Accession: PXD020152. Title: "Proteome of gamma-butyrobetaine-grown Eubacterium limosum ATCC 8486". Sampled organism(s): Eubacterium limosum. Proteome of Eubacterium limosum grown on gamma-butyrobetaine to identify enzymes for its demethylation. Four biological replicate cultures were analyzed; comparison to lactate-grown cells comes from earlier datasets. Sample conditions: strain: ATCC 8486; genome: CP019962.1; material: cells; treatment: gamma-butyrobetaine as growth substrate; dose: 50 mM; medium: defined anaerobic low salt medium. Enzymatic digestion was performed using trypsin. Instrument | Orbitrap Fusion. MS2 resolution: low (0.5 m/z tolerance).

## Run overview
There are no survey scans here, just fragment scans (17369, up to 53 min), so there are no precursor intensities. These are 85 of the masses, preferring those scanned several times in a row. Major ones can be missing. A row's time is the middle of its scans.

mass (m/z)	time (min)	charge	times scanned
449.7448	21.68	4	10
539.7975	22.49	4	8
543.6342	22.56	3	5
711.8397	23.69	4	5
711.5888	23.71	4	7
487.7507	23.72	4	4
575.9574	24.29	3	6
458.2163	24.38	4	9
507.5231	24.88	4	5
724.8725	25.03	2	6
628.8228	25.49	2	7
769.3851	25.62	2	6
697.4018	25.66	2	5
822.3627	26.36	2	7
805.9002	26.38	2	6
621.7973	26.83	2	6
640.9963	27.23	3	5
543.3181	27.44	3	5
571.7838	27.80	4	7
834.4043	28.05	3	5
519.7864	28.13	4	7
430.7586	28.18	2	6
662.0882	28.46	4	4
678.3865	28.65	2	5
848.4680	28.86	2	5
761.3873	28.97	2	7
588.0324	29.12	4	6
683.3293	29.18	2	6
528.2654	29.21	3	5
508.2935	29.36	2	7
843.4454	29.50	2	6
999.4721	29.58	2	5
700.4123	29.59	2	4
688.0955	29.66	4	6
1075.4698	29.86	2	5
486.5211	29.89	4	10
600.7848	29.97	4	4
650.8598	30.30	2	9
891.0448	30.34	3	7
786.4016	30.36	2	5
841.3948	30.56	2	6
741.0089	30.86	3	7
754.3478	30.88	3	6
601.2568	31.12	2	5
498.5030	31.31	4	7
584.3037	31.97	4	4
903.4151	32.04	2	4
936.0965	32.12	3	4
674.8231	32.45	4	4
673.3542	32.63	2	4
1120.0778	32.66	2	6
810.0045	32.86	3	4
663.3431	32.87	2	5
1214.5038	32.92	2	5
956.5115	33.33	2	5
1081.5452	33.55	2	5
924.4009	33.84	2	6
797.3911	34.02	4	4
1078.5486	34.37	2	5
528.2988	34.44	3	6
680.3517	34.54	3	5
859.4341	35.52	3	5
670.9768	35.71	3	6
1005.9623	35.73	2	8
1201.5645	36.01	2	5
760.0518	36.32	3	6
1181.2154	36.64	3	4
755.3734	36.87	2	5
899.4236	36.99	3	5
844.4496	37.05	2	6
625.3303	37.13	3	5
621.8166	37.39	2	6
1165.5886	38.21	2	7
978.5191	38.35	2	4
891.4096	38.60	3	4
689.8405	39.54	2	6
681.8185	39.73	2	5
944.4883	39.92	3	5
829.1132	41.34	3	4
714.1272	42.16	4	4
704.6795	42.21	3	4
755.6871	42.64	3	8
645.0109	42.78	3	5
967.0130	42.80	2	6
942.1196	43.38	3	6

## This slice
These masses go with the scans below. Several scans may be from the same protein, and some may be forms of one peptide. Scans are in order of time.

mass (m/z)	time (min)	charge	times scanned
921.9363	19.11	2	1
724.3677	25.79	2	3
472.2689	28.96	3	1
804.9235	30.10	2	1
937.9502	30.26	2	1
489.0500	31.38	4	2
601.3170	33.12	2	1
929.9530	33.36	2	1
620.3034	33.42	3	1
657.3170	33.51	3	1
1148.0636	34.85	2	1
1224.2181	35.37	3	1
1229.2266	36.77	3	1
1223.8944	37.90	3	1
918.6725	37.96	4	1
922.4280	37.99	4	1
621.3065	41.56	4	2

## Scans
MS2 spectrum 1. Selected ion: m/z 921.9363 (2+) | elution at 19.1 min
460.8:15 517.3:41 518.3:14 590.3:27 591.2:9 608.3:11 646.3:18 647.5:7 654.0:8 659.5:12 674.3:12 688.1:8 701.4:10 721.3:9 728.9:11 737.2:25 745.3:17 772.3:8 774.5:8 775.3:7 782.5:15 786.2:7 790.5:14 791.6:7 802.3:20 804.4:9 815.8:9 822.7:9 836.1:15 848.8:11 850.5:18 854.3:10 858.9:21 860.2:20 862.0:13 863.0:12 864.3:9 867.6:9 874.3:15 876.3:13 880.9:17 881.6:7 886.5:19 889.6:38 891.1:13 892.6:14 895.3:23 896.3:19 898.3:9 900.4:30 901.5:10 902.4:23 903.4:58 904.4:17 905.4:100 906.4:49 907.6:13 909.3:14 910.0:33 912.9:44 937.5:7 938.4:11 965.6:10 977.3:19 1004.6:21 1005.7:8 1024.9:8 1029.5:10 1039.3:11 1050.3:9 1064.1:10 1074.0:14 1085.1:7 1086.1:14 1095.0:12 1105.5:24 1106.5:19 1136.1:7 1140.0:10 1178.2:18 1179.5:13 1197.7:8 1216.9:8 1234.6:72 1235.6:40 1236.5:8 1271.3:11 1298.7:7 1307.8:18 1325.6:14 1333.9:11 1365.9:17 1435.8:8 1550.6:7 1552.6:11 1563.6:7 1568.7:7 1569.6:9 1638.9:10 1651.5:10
Fragment matches: y4 at 517.3, y5 at 646.3, y6 at 745.3, y7 at 905.4, y8 at 1004.6, y9 at 1105.5, y10 at 1234.6, y13 at 1563.6, y13^2+ at 782.5, b5 at 608.3, b6 at 737.2, b8 at 937.5, b11 at 1325.6, b13 at 1568.7, b5-H2O at 590.3, b13-H2O at 1550.6, y4 isotope at 518.3, b5-H2O isotope at 591.2, y5 isotope at 647.5, y7 isotope at 906.4, y8 isotope at 1005.7, y9 isotope at 1106.5, y10 isotope at 1235.6, b13 isotope at 1569.6
Candidate: FMETVETVC(+57.02)VEGWVR as its M+1 isotope
Estimated confidence: very high

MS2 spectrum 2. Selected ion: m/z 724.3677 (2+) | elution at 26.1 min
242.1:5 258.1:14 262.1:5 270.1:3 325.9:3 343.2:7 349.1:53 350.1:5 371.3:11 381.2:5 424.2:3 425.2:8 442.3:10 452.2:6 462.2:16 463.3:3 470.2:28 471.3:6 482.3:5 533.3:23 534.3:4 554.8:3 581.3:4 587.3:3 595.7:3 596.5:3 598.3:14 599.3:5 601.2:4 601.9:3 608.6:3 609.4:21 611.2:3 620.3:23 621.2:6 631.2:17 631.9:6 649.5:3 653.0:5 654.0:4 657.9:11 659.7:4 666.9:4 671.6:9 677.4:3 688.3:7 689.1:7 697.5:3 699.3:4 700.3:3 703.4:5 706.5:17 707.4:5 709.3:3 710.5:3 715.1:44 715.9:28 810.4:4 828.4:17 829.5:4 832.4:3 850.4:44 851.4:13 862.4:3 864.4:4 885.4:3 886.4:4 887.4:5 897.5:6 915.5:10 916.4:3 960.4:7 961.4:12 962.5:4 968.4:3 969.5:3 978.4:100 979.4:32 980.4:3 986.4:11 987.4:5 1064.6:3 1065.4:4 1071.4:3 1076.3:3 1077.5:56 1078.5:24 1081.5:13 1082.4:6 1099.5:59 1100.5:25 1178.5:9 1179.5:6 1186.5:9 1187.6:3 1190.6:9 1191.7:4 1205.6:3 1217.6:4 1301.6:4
Fragment matches: y2 at 262.1, y3 at 349.1, y4 at 462.2, y5 at 533.3, y6 at 620.3, y8 at 850.4, y9 at 978.4, y10 at 1077.5, y11 at 1190.6, y12^2+ at 631.2, b3 at 258.1, b4 at 371.3, b5 at 470.2, b6 at 598.3, b8 at 828.4, b9 at 915.5, b10 at 986.4, b11 at 1099.5, b12 at 1186.5, b13 at 1301.6, y7-H2O at 703.4, y8-H2O at 832.4, y9-H2O at 960.4, y9-NH3 at 961.4, b5-H2O at 452.2, b6-NH3 at 581.3, b7-H2O at 709.3, b8-H2O at 810.4, b9-H2O at 897.5, b10-H2O at 968.4, b10-NH3 at 969.5, b11-H2O at 1081.5, a4 at 343.2, a5 at 442.3, a9 at 887.4, p-H2O^2+ at 715.1, y3 isotope at 350.1, y4 isotope at 463.3, b5 isotope at 471.3, y5 isotope at 534.3, b6 isotope at 599.3, y6 isotope at 621.2, b8 isotope at 829.5, y8 isotope at 851.4, b9 isotope at 916.4, y9-NH3 isotope at 962.5, y9 isotope at 979.4, b10 isotope at 987.4, y10 isotope at 1078.5, b11 isotope at 1100.5, b12 isotope at 1187.6, y11 isotope at 1191.7
Candidate: GEALVQETSAISDK
Estimated confidence: very high

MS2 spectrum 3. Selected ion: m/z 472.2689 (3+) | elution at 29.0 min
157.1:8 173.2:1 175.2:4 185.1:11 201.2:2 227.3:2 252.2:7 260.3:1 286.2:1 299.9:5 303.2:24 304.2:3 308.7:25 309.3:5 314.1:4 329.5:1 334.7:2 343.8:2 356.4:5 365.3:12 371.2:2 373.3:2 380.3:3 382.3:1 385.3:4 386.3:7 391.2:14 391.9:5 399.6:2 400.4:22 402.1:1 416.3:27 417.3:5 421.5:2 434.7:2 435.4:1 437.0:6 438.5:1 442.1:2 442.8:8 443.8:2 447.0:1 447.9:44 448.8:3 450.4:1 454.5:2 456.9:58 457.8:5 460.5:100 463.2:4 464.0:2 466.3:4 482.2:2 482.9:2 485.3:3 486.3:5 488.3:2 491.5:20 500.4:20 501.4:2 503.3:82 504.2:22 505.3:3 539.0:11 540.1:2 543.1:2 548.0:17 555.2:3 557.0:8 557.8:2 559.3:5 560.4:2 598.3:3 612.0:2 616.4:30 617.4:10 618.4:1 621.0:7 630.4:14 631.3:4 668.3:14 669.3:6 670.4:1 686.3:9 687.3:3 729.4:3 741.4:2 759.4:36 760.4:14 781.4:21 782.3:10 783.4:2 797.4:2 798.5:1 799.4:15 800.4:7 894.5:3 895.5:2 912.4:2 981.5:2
Fragment matches: y1 at 175.2, y2 at 303.2, y3 at 416.3, y4 at 503.3, y5 at 616.4, y5^2+ at 308.7, y6 at 729.4, y6^2+ at 365.3, b3 at 373.3, b6 at 686.3, b6^2+ at 343.8, b7 at 799.4, b7^2+ at 400.4, b8^2+ at 456.9, b9^2+ at 500.4, b10^2+ at 557.0, b11^2+ at 621.0, y1-H2O at 157.1, y5-H2O at 598.3, b5-H2O at 555.2, b6-H2O at 668.3, b7-H2O at 781.4, b8-H2O at 894.5, b8-H2O^2+ at 447.9, b9-H2O^2+ at 491.5, b10-H2O^2+ at 548.0, b7-H2O^2+ or y10^3+ at 391.2, y3 isotope at 417.3, y4 isotope at 504.2, y5 isotope at 617.4, b6 isotope at 687.3, b7-H2O isotope at 782.3, b7 isotope at 800.4
Candidate: EDKEALLLSLQR
Estimated confidence: very high

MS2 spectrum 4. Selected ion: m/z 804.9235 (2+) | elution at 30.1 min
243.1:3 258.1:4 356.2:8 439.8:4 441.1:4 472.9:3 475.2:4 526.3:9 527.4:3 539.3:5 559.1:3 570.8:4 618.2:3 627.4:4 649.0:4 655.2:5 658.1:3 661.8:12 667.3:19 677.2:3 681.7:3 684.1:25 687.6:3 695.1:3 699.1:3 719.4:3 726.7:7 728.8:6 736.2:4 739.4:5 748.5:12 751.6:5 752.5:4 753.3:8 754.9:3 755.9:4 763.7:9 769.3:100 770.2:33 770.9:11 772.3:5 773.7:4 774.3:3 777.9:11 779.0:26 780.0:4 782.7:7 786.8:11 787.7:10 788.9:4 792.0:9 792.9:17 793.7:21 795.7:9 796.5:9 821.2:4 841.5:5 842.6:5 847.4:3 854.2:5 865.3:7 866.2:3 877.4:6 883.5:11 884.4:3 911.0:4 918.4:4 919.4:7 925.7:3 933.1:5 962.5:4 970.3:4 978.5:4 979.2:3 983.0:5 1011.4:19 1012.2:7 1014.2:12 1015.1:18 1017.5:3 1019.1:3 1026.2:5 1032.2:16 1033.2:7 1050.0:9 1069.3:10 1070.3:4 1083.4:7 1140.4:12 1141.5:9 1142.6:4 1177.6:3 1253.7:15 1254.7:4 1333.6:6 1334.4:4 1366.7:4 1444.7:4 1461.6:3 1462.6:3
Fragment matches: y4 at 526.3, y5 at 655.2, y7 at 883.5, y8 at 1011.4, y9 at 1140.4, y9^2+ at 570.8, y10 at 1253.7, y11 at 1366.7, y11^2+ at 684.1, y12^2+ at 748.5, b2 at 243.1, b3 at 356.2, b7 at 841.5, b11^2+ at 667.3, y2-H2O at 258.1, b12-H2O at 1444.7, p-H2O^2+ at 795.7, y4 isotope at 527.4, y7 isotope at 884.4, y8 isotope at 1012.2, y9 isotope at 1141.5, y10 isotope at 1254.7
Candidate: IELLEKDIESYEK
Estimated confidence: very high

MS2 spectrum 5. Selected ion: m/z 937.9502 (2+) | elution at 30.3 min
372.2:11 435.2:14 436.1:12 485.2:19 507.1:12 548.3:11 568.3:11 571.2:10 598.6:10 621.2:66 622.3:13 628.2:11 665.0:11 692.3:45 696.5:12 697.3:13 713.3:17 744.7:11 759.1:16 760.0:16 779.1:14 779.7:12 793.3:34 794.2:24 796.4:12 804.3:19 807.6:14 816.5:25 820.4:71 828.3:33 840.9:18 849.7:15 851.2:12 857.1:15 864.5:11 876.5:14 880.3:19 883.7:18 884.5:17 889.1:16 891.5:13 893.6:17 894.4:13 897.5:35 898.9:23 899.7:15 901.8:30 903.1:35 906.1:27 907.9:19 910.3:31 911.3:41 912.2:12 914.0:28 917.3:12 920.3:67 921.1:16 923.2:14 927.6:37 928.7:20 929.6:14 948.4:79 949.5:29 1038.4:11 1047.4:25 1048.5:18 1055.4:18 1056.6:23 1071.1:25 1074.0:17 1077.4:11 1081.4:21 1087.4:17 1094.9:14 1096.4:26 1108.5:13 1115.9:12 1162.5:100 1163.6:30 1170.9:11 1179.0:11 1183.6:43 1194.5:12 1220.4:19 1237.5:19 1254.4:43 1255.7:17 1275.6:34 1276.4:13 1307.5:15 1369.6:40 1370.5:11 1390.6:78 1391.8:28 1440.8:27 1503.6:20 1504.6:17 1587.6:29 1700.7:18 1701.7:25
Fragment matches: y3 at 435.2, y5 at 621.2, y6 at 692.3, y7 at 820.4, y8 at 948.4, y9 at 1047.4, y10 at 1162.5, y11 at 1275.6, y12 at 1390.6, y13 at 1503.6, y14^2+ at 816.5, b3 at 372.2, b4 at 485.2, b6 at 713.3, b7 at 828.3, b9 at 1055.4, b10 at 1183.6, b11 at 1254.4, b12 at 1369.6, b14 at 1587.6, b15 at 1700.7, b9-NH3 at 1038.4, b11-NH3 at 1237.5, y5 isotope at 622.3, y8 isotope at 949.5, y9 isotope at 1048.5, y10 isotope at 1163.6, y11 isotope at 1276.4, b12 isotope at 1370.5, y12 isotope at 1391.8, y13 isotope at 1504.6
Candidate: NEQIDLDVQQADAM(+15.99)LR
Estimated confidence: very high

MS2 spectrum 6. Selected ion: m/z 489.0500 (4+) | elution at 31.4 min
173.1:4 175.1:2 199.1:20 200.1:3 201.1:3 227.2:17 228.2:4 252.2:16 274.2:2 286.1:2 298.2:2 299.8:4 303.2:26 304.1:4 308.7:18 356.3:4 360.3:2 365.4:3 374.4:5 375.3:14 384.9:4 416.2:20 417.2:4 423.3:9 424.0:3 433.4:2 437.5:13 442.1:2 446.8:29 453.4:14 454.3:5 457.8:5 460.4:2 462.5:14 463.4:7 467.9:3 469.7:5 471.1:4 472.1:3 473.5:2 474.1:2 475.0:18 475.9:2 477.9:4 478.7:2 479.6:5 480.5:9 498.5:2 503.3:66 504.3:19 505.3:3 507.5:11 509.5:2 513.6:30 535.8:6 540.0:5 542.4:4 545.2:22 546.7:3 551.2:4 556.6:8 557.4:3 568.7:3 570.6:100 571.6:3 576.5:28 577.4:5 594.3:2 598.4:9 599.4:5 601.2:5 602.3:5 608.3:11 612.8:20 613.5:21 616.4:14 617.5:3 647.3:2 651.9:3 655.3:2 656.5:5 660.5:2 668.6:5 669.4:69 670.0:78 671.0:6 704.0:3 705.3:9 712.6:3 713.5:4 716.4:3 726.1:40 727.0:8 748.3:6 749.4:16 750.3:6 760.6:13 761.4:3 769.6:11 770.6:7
Relative to scan 3, this peptide measures about 538.39 Da heavier. The peaks in common include that scan's y1, y2, y3, y4, y5 and y5^2+. Moved by the same mass, divided by the ion's charge: scan 3's b6^2+ to 612.8 (b11^2+ here), b7^2+ to 669.4 (b12^2+ here), b8^2+ to 726.1 (b13^2+ here), b9^2+ to 769.6 (b14^2+ here).
Fragment matches: y1 at 175.1, y2 at 303.2, y3 at 416.2, y4 at 503.3, y4^2+ at 252.2, y5 at 616.4, y5^2+ at 308.7, b2 at 227.2, b3 at 298.2, b11^2+ at 612.8, b12^2+ at 669.4, b13^2+ at 726.1, b14^2+ at 769.6, b14^3+ at 513.6, y5-H2O at 598.4, b14-H2O^2+ at 760.6, a2 at 199.1, y3 isotope at 417.2, y4 isotope at 504.3, y5 isotope at 617.5
Candidate: LIALKEDKEALLLSLQR
Estimated confidence: very high

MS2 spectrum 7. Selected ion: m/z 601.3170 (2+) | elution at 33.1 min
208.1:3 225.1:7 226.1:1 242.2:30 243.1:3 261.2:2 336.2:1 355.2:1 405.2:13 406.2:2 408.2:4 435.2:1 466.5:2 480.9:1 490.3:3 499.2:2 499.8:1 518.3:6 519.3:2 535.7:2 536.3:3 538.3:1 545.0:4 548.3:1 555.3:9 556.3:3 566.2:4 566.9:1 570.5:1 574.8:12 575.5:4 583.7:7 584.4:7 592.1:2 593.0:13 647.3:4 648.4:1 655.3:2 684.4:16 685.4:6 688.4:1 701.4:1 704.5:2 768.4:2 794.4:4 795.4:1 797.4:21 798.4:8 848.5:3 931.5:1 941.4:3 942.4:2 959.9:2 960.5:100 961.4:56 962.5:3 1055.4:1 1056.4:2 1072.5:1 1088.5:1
Fragment matches: y2 at 261.2, y3 at 408.2, y4 at 555.3, y5 at 684.4, y6 at 797.4, y7 at 960.5, y8^2+ at 545.0, b2 at 242.2, b3 at 405.2, b4 at 518.3, b5 at 647.3, b6 at 794.4, b7 at 941.4, b2-NH3 at 225.1, a4 at 490.3, b3 isotope at 406.2, b4 isotope at 519.3, y4 isotope at 556.3, b5 isotope at 648.4, y5 isotope at 685.4, b6 isotope at 795.4, y6 isotope at 798.4, y7 isotope at 961.4
Candidate: LQYIEFFNK
Estimated confidence: very high

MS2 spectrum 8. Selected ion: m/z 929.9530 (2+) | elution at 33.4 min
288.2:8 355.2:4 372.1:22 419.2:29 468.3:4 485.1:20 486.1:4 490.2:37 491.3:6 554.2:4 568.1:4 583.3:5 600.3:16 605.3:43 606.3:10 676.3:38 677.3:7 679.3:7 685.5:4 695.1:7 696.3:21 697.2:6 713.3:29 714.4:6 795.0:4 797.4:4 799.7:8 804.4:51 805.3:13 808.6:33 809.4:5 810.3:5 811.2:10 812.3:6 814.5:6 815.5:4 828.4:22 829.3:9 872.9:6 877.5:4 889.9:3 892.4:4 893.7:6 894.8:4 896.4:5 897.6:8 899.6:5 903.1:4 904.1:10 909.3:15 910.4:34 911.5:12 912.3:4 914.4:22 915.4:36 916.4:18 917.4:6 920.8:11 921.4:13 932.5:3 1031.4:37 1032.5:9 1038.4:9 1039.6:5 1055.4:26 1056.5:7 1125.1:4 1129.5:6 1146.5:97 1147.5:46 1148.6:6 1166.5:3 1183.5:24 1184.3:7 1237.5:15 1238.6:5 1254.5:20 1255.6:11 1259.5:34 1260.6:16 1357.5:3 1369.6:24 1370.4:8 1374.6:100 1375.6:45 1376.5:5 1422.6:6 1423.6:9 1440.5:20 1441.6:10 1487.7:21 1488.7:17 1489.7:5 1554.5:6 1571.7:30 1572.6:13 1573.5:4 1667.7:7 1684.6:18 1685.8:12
Relative to scan 5, the neutral mass is about 15.99 Da lighter. Shared peaks include scan 5's b3, b4, b6, b7, b9, b10, b11 and b12. Moved by the same mass: that scan's b14 to 1571.7, b15 to 1684.6, y3 to 419.2, y5 to 605.3, y6 to 676.3.
Fragment matches: y2 at 288.2, y3 at 419.2, y4 at 490.2, y5 at 605.3, y6 at 676.3, y7 at 804.4, y8 at 932.5, y9 at 1031.4, y10 at 1146.5, y11 at 1259.5, y12 at 1374.6, y13 at 1487.7, y14^2+ at 808.6, y15^2+ at 872.9, b3 at 372.1, b4 at 485.1, b5 at 600.3, b6 at 713.3, b7 at 828.4, b9 at 1055.4, b10 at 1183.5, b11 at 1254.5, b12 at 1369.6, b13 at 1440.5, b14 at 1571.7, b15 at 1684.6, y8-H2O at 914.4, y8-NH3 at 915.4, y10-NH3 at 1129.5, y12-NH3 at 1357.5, b3-NH3 at 355.2, b4-NH3 at 468.3, b5-NH3 at 583.3, b6-NH3 at 696.3, b7-NH3 at 811.2, b8-H2O at 909.3, b8-NH3 at 910.4, b9-NH3 at 1038.4, b10-NH3 at 1166.5, b11-NH3 at 1237.5, b13-H2O at 1422.6, b13-NH3 at 1423.6, b15-NH3 at 1667.7, p-H2O^2+ at 920.8, b4 isotope at 486.1, y4 isotope at 491.3, y5 isotope at 606.3, y6 isotope at 677.3, b6-NH3 isotope at 697.2, b6 isotope at 714.4, y7 isotope at 805.3, b7-NH3 isotope at 812.3, b7 isotope at 829.3, b8-NH3 isotope at 911.5, y8-NH3 isotope at 916.4, y9 isotope at 1032.5, b9 isotope at 1056.5, y10 isotope at 1147.5, b11-NH3 isotope at 1238.6, b11 isotope at 1255.6, y11 isotope at 1260.6, b12 isotope at 1370.4, y12 isotope at 1375.6, b13 isotope at 1441.6, y13 isotope at 1488.7, b14 isotope at 1572.6, b15 isotope at 1685.8
Candidate: NEQIDLDVQQADAMLR
Estimated confidence: very high

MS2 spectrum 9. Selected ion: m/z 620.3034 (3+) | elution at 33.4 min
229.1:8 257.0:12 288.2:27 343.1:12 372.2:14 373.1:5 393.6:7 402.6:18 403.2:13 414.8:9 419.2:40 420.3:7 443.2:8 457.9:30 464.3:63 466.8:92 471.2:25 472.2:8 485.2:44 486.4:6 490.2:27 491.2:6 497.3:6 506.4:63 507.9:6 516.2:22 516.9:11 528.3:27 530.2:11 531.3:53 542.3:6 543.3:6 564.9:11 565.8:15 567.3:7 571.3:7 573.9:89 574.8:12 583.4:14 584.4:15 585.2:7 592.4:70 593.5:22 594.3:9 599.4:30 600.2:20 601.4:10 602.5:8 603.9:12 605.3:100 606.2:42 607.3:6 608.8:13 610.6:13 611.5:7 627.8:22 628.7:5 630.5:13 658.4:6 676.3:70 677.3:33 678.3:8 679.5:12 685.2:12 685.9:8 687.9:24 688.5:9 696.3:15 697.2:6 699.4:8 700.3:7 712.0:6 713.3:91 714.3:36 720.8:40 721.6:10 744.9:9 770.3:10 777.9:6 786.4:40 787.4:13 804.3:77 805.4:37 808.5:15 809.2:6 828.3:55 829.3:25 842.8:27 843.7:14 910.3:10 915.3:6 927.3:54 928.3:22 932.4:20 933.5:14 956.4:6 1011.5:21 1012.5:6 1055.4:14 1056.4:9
The same neutral mass as scan 8, in a different charge state and at about the same time. Shared peaks include scan 8's y2, y3, y4, y5, y6, y7, y8 and y14^2+.
Fragment matches: y2 at 288.2, y3 at 419.2, y4 at 490.2, y5 at 605.3, y6 at 676.3, y7 at 804.3, y7^2+ at 402.6, y8 at 932.4, y8^2+ at 466.8, y9^2+ at 516.2, y10^2+ at 573.9, y11^2+ at 630.5, y12^2+ at 687.9, y14^2+ at 808.5, b3 at 372.2, b4 at 485.2, b6 at 713.3, b7 at 828.3, b8 at 927.3, b8^2+ at 464.3, b9 at 1055.4, b9^2+ at 528.3, b10^2+ at 592.4, b11^2+ at 627.8, b13^2+ at 720.8, b14^2+ at 786.4, b15^2+ at 842.8, y6-H2O at 658.4, b10-H2O^2+ at 583.4, b13-H2O^2+ at 712.0, y3 isotope at 420.3, b4 isotope at 486.4, y4 isotope at 491.2, y5 isotope at 606.2, y6 isotope at 677.3, b6 isotope at 714.3, y7 isotope at 805.4, b7 isotope at 829.3, b8 isotope at 928.3, y8 isotope at 933.5, b9 isotope at 1056.4
Candidate: NEQIDLDVQQADAMLR
Estimated confidence: very high

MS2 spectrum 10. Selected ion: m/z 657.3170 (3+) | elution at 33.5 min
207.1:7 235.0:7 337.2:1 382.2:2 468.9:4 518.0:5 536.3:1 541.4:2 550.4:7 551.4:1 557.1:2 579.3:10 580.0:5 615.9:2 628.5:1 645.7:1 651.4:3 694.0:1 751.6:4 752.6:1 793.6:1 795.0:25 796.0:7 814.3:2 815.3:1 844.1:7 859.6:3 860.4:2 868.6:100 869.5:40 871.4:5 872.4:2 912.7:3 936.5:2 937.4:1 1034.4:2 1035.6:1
Fragment matches: y7 at 871.4, y8^2+ at 518.0, y12^2+ at 751.6, y13^2+ at 795.0, y14^2+ at 868.6, b2 at 235.0, b3 at 382.2, b8^2+ at 468.9, b9^2+ at 550.4, b15^2+ at 912.7, y14-H2O^2+ at 859.6, a2 at 207.1, b10^2+ or y14^3+ at 579.3, y7 isotope at 872.4
Candidate: SFFSDRPVYGYDEFIK
Estimated confidence: very high

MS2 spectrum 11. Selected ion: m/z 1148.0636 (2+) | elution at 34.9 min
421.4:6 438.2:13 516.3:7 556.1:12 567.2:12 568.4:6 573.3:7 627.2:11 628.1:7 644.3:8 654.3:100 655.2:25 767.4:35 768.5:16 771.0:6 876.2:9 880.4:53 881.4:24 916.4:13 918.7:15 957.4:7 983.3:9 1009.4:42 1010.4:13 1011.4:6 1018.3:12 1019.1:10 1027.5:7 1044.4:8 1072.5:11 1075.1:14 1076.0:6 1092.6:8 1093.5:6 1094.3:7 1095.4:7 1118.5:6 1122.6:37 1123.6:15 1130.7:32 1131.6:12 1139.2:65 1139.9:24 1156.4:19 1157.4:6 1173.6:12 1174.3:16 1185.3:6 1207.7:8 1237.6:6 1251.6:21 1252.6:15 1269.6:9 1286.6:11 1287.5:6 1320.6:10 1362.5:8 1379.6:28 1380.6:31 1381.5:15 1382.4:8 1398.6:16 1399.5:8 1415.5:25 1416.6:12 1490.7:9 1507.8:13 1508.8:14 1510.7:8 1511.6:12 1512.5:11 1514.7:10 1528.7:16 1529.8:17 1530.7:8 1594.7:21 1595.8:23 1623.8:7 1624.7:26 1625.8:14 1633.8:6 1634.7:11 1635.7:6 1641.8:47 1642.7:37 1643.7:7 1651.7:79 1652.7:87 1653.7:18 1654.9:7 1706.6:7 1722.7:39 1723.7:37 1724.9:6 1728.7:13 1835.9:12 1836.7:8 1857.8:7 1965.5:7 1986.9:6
Fragment matches: y3 at 438.2, y4 at 567.2, y5 at 654.3, y6 at 767.4, y7 at 880.4, y8 at 1009.4, y9 at 1122.6, y10 at 1251.6, y11 at 1379.6, y12 at 1507.8, y13 at 1594.7, y14 at 1651.7, y15 at 1722.7, y16 at 1835.9, b5 at 573.3, b6 at 644.3, b9 at 916.4, b10 at 1044.4, b11 at 1173.6, b12 at 1286.6, b13 at 1415.5, b14 at 1528.7, b15 at 1641.8, b16 at 1728.7, b17 at 1857.8, y12-NH3 at 1490.7, y14-H2O at 1633.8, y14-NH3 at 1634.7, b5-NH3 at 556.1, b6-NH3 at 627.2, b11-NH3 at 1156.4, b12-NH3 at 1269.6, b13-NH3 at 1398.6, b14-H2O at 1510.7, b14-NH3 at 1511.6, b15-H2O at 1623.8, b15-NH3 at 1624.7, p-H2O^2+ at 1139.2, y4 isotope at 568.4, y5 isotope at 655.2, y6 isotope at 768.5, y7 isotope at 881.4, y8 isotope at 1010.4, y9 isotope at 1123.6, b11-NH3 isotope at 1157.4, y10 isotope at 1252.6, b12 isotope at 1287.5, b13-NH3 isotope at 1399.5, b13 isotope at 1416.6, y12 isotope at 1508.8, b14-NH3 isotope at 1512.5, b14 isotope at 1529.8, y13 isotope at 1595.8, b15-NH3 isotope at 1625.8, y14-NH3 isotope at 1635.7, b15 isotope at 1642.7, y14 isotope at 1652.7, y15 isotope at 1723.7, y16 isotope at 1836.7
Candidate: QMAELAGSQQELELLSEQYK
Estimated confidence: very high

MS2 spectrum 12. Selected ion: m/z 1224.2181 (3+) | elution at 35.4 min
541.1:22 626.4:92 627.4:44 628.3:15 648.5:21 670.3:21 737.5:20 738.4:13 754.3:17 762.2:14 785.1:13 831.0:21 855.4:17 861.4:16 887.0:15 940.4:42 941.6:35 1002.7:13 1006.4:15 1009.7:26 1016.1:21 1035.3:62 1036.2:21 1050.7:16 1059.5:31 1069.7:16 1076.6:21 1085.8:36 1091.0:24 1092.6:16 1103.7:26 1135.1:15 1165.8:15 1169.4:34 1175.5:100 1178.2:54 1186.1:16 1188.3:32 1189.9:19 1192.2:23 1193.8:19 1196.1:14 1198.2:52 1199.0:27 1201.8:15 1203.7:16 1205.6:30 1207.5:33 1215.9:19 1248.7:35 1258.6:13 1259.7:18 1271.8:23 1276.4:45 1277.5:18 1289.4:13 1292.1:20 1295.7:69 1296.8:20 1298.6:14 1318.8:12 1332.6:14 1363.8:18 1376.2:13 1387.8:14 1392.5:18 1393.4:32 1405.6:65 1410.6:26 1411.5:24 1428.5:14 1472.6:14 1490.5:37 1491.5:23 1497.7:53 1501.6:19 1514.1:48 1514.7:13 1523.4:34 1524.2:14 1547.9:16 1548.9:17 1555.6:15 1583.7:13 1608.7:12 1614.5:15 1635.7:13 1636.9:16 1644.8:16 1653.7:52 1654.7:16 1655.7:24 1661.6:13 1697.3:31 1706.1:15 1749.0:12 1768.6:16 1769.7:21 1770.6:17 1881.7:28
Fragment matches: y6 at 626.4, y7 at 754.3, y9 at 940.4, y12 at 1295.7, y13 at 1410.6, y14 at 1497.7, y15^2+ at 831.0, y18^2+ at 1009.7, y19^2+ at 1091.0, y21^2+ at 1198.2, y22^2+ at 1248.7, y25^2+ at 1405.6, b7 at 762.2, b8 at 861.4, b11 at 1175.5, b12 at 1276.4, b15 at 1653.7, b16 at 1768.6, b17 at 1881.7, b21^2+ at 1188.3, b27^2+ at 1523.4, b14-H2O at 1472.6, b15-H2O at 1635.7, b27-H2O^2+ at 1514.1, b14 or y27^2+ at 1490.5, b31^2+ or y31^2+ at 1706.1, y6 isotope at 627.4, b12 isotope at 1277.5, y12 isotope at 1296.8, y13 isotope at 1411.5, b15 isotope at 1654.7, b16 isotope at 1769.7
Candidate: MESVEN(+0.98)AVSQVTDVYDLEYSDPEEGEQPPTALK
Estimated confidence: moderate

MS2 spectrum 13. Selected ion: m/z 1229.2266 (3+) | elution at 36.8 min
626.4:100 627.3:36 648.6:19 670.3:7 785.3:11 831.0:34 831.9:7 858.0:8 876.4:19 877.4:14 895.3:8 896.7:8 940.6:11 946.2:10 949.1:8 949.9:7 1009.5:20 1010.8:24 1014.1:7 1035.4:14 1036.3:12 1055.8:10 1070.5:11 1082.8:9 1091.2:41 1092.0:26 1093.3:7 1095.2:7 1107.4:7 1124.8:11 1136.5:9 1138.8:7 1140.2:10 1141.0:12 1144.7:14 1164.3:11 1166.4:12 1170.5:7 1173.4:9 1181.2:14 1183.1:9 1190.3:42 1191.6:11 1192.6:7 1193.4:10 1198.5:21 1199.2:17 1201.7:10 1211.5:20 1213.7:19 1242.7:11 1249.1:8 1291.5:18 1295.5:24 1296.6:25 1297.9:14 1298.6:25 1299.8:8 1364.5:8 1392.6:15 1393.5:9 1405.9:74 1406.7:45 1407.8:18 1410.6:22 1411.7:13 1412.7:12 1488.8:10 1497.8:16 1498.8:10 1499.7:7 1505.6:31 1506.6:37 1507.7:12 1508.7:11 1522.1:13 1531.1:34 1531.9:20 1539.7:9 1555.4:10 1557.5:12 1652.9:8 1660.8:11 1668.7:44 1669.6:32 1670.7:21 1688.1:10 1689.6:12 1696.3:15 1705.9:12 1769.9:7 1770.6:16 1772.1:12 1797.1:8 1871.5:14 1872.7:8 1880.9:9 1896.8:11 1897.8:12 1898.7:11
Fragment matches: y6 at 626.4, y11 at 1198.5, y12 at 1295.5, y13 at 1410.6, y15 at 1660.8, y15^2+ at 831.0, y16^2+ at 895.3, y18^2+ at 1009.5, y19^2+ at 1091.2, y20^2+ at 1141.0, y25^2+ at 1405.9, y32^2+ at 1769.9, b8 at 876.4, b12 at 1291.5, b14 at 1505.6, b15 at 1668.7, b17 at 1896.8, b17^2+ at 949.1, b19^2+ at 1095.2, b27^2+ at 1531.1, y13-H2O at 1392.6, b24-H2O^2+ at 1364.5, y6 isotope at 627.3, y13-H2O isotope at 1393.5, y13 isotope at 1411.7, b15 isotope at 1669.6, b17 isotope at 1897.8
Candidate: M(+15.99)ESVENAVSQVTDVYDLEYSDPEEGEQPPTALK
Estimated confidence: very high

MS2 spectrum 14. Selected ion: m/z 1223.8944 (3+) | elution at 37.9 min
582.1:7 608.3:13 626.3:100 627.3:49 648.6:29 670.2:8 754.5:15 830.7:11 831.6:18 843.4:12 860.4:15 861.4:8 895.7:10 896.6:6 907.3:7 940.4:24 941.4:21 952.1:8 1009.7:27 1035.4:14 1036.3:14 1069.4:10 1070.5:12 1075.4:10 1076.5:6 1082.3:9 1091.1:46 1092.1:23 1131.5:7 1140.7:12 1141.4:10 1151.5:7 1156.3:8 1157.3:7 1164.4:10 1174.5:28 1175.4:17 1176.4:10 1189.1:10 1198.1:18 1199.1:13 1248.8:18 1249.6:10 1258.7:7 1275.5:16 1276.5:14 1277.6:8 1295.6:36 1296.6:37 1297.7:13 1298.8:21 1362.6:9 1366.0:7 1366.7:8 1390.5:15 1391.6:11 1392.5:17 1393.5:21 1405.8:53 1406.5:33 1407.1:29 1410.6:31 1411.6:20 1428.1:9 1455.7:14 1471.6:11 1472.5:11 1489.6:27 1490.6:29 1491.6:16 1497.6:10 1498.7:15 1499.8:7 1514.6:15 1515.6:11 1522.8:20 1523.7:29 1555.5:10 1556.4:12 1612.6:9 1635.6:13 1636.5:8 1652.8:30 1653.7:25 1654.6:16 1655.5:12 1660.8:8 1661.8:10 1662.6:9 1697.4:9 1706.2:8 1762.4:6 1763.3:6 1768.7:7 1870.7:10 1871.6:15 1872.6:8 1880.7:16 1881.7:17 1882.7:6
Against scan 13, this peptide measures about 16.00 Da lighter. The peaks in common include scan 13's y12, y13, y15, y16^2+, y18^2+, y19^2+, y20^2+ and y25^2+. Shifted by that mass, divided by the ion's charge: scan 13's b8 to 860.4, b12 to 1275.5, b14 to 1489.6, b27^2+ to 1522.8.
Fragment matches: y6 at 626.3, y7 at 754.5, y9 at 940.4, y10 at 1069.4, y12 at 1295.6, y13 at 1410.6, y14 at 1497.6, y15 at 1660.8, y16^2+ at 895.7, y17^2+ at 952.1, y18^2+ at 1009.7, y19^2+ at 1091.1, y20^2+ at 1140.7, y21^2+ at 1198.1, y22^2+ at 1248.8, y25^2+ at 1405.8, y27^2+ at 1490.6, y29^2+ at 1612.6, y30^2+ at 1661.8, b8 at 860.4, b10 at 1075.4, b11 at 1174.5, b12 at 1275.5, b13 at 1390.5, b14 at 1489.6, b27^2+ at 1522.8, b31^2+ at 1706.2, b32^2+ at 1762.4, y6-H2O at 608.3, y20-H2O^2+ at 1131.5, b14-H2O at 1471.6, b15-NH3 at 1635.6, a13 or y24^2+ at 1362.6, b15 or y30-H2O^2+ at 1652.8, y6 isotope at 627.3, b8 isotope at 861.4, b10 isotope at 1076.5, b11 isotope at 1175.4, b12 isotope at 1276.5, y12 isotope at 1296.6, b13 isotope at 1391.6, y13 isotope at 1411.6, b15-NH3 isotope at 1636.5
Candidate: MESVENAVSQVTDVYDLEYSDPEEGEQPPTALK
Estimated confidence: very high

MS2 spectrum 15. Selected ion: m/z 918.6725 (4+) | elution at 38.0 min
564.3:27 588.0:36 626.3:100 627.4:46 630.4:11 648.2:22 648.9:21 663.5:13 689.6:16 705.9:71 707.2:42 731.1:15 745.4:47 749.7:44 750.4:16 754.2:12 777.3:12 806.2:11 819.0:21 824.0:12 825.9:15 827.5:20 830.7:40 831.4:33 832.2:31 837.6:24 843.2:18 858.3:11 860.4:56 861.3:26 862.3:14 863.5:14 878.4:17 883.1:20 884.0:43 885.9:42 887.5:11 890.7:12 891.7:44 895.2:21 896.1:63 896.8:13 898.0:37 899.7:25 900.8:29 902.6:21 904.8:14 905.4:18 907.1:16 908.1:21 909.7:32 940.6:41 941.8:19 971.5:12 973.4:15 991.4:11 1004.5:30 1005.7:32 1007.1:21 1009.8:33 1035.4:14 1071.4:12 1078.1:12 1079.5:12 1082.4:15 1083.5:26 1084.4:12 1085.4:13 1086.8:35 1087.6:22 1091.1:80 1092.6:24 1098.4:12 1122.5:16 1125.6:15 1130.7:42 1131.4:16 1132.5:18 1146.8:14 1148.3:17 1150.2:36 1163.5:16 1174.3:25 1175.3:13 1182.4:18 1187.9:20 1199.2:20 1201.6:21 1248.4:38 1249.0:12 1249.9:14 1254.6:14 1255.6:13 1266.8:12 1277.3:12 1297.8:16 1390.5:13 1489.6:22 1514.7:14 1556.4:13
Fragment matches: y6 at 626.3, y9 at 940.6, y13^2+ at 705.9, y18^2+ at 1009.8, y19^2+ at 1091.1, y22^2+ at 1248.4, b8 at 860.4, b14 at 1489.6, b18^2+ at 1005.7, b19^2+ at 1086.8, b20^2+ at 1130.7, y6 isotope at 627.4, b8 isotope at 861.3, y9 isotope at 941.8
Candidate: MESVENAVSQVTDVYDLEYSDPEEGEQPPTALK as its M+2 isotope
Estimated confidence: high

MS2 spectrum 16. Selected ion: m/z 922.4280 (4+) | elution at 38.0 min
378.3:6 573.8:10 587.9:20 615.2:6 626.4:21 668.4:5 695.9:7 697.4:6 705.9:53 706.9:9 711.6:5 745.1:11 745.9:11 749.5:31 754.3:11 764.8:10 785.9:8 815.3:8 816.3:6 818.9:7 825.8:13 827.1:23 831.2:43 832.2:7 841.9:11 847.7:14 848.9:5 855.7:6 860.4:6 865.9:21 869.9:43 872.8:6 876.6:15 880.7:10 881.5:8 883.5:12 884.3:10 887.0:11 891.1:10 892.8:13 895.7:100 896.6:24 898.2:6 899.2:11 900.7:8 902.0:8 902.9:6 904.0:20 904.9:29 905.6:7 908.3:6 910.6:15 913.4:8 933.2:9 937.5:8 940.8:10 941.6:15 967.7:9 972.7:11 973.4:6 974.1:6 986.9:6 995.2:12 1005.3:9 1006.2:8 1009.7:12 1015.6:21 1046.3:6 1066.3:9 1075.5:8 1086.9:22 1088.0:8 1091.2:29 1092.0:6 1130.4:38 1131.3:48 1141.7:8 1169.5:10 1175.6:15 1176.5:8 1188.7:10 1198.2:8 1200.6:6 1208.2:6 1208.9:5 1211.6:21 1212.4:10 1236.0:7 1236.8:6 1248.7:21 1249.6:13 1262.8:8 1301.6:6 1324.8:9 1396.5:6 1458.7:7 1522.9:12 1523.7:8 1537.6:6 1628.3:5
Fragment matches: y6 at 626.4, y7 at 754.3, y8 at 883.5, y14^2+ at 749.5, y15^2+ at 831.2, y16^2+ at 895.7, y18^2+ at 1009.7, y22^2+ at 1248.7, b16^2+ at 892.8, y13^2+ or b6 at 705.9, y19^2+ or b10 at 1091.2
Candidate: M(+15.99)ESVENAVSQVTDVYDLEYSDPEEGEQPPTALK as its M+1 isotope
Estimated confidence: low
Not ruled out: M(+15.99)ESVEN(+0.98)AVSQVTDVYDLEYSDPEEGEQPPTALK (very low)
The 1 Da shift has two readings: isotope or deamidation.

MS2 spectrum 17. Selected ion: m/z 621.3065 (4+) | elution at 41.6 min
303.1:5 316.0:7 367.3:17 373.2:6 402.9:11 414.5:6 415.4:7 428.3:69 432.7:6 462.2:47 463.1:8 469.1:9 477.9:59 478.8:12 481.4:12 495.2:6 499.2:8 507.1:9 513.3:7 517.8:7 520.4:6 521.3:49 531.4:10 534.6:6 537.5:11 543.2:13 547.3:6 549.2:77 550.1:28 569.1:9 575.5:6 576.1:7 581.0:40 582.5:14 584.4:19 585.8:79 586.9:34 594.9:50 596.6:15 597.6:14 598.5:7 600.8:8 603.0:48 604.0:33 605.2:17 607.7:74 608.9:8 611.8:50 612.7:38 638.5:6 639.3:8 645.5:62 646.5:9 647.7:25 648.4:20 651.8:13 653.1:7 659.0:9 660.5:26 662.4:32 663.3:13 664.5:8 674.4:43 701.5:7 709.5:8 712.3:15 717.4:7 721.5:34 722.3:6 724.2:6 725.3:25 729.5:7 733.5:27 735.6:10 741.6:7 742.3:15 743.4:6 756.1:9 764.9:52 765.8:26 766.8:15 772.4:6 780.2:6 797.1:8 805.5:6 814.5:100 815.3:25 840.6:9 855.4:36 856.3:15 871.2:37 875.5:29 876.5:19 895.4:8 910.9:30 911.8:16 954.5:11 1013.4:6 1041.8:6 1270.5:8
Fragment matches: y4 at 462.2, y5 at 549.2, y6 at 662.4, y7 at 733.5, y7^2+ at 367.3, y8^2+ at 402.9, y10^2+ at 517.8, y12^2+ at 647.7, y13^2+ at 721.5, y14^2+ at 764.9, y15^2+ at 814.5, y16^2+ at 871.2, b8 at 742.3, b9 at 855.4, b10 at 954.5, b12^2+ at 594.9, b13^2+ at 660.5, b17^2+ at 875.5, b18^2+ at 910.9, b5-H2O at 469.1, b12-H2O^2+ at 585.8, b8-NH3 or b14^2+ at 725.3, y4 isotope at 463.1, y5 isotope at 550.1, y6 isotope at 663.3, b8 isotope at 743.4, b9 isotope at 856.3
Candidate: TAEGQAALIVSFMEDDAALSDSIK
Estimated confidence: very high

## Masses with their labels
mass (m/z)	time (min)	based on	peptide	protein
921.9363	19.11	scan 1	FMETVETVC(+57.02)VEGWVR as its M+1 isotope	MFS transporter (A0AAC9QWU7)
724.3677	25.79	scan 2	GEALVQETSAISDK	MFS transporter (A0AAC9QWU7)
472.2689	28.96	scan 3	EDKEALLLSLQR	MFS transporter (A0AAC9QWU7)
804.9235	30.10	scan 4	IELLEKDIESYEK	MFS transporter (A0AAC9QWU7)
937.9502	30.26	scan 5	NEQIDLDVQQADAM(+15.99)LR	MFS transporter (A0AAC9QWU7)
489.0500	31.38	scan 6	LIALKEDKEALLLSLQR	MFS transporter (A0AAC9QWU7)
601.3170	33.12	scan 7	LQYIEFFNK	MFS transporter (A0AAC9QWU7)
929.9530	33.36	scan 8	NEQIDLDVQQADAMLR	MFS transporter (A0AAC9QWU7)
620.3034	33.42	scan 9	NEQIDLDVQQADAMLR	MFS transporter (A0AAC9QWU7)
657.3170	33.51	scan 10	SFFSDRPVYGYDEFIK	MFS transporter (A0AAC9QWU7)
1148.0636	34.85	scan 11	QMAELAGSQQELELLSEQYK	MFS transporter (A0AAC9QWU7)
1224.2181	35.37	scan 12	MESVEN(+0.98)AVSQVTDVYDLEYSDPEEGEQPPTALK (uncertain)	MFS transporter (A0AAC9QWU7), if the peptide is right
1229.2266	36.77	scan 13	M(+15.99)ESVENAVSQVTDVYDLEYSDPEEGEQPPTALK	MFS transporter (A0AAC9QWU7)
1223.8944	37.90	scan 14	MESVENAVSQVTDVYDLEYSDPEEGEQPPTALK	MFS transporter (A0AAC9QWU7)
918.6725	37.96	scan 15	MESVENAVSQVTDVYDLEYSDPEEGEQPPTALK as its M+2 isotope	MFS transporter (A0AAC9QWU7)
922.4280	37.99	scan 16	M(+15.99)ESVENAVSQVTDVYDLEYSDPEEGEQPPTALK as its M+1 isotope (uncertain)	MFS transporter (A0AAC9QWU7), if the peptide is right
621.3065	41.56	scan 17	TAEGQAALIVSFMEDDAALSDSIK	MFS transporter (A0AAC9QWU7)

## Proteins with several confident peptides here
- Scans 1, 2, 3, 4, 5, 6, 7, 8, 9, 10, 11, 13, 14, 15 and 17: 11 peptides of MFS transporter (B2M23_17645, A0AAC9QWU7). These scans cover residues 10-26, 45-60, 70-85, 90-103, 172-195, 222-254, 264-278, 282-314 and 588-596 of its 624 residues. Scans 12 and 16 may belong here too.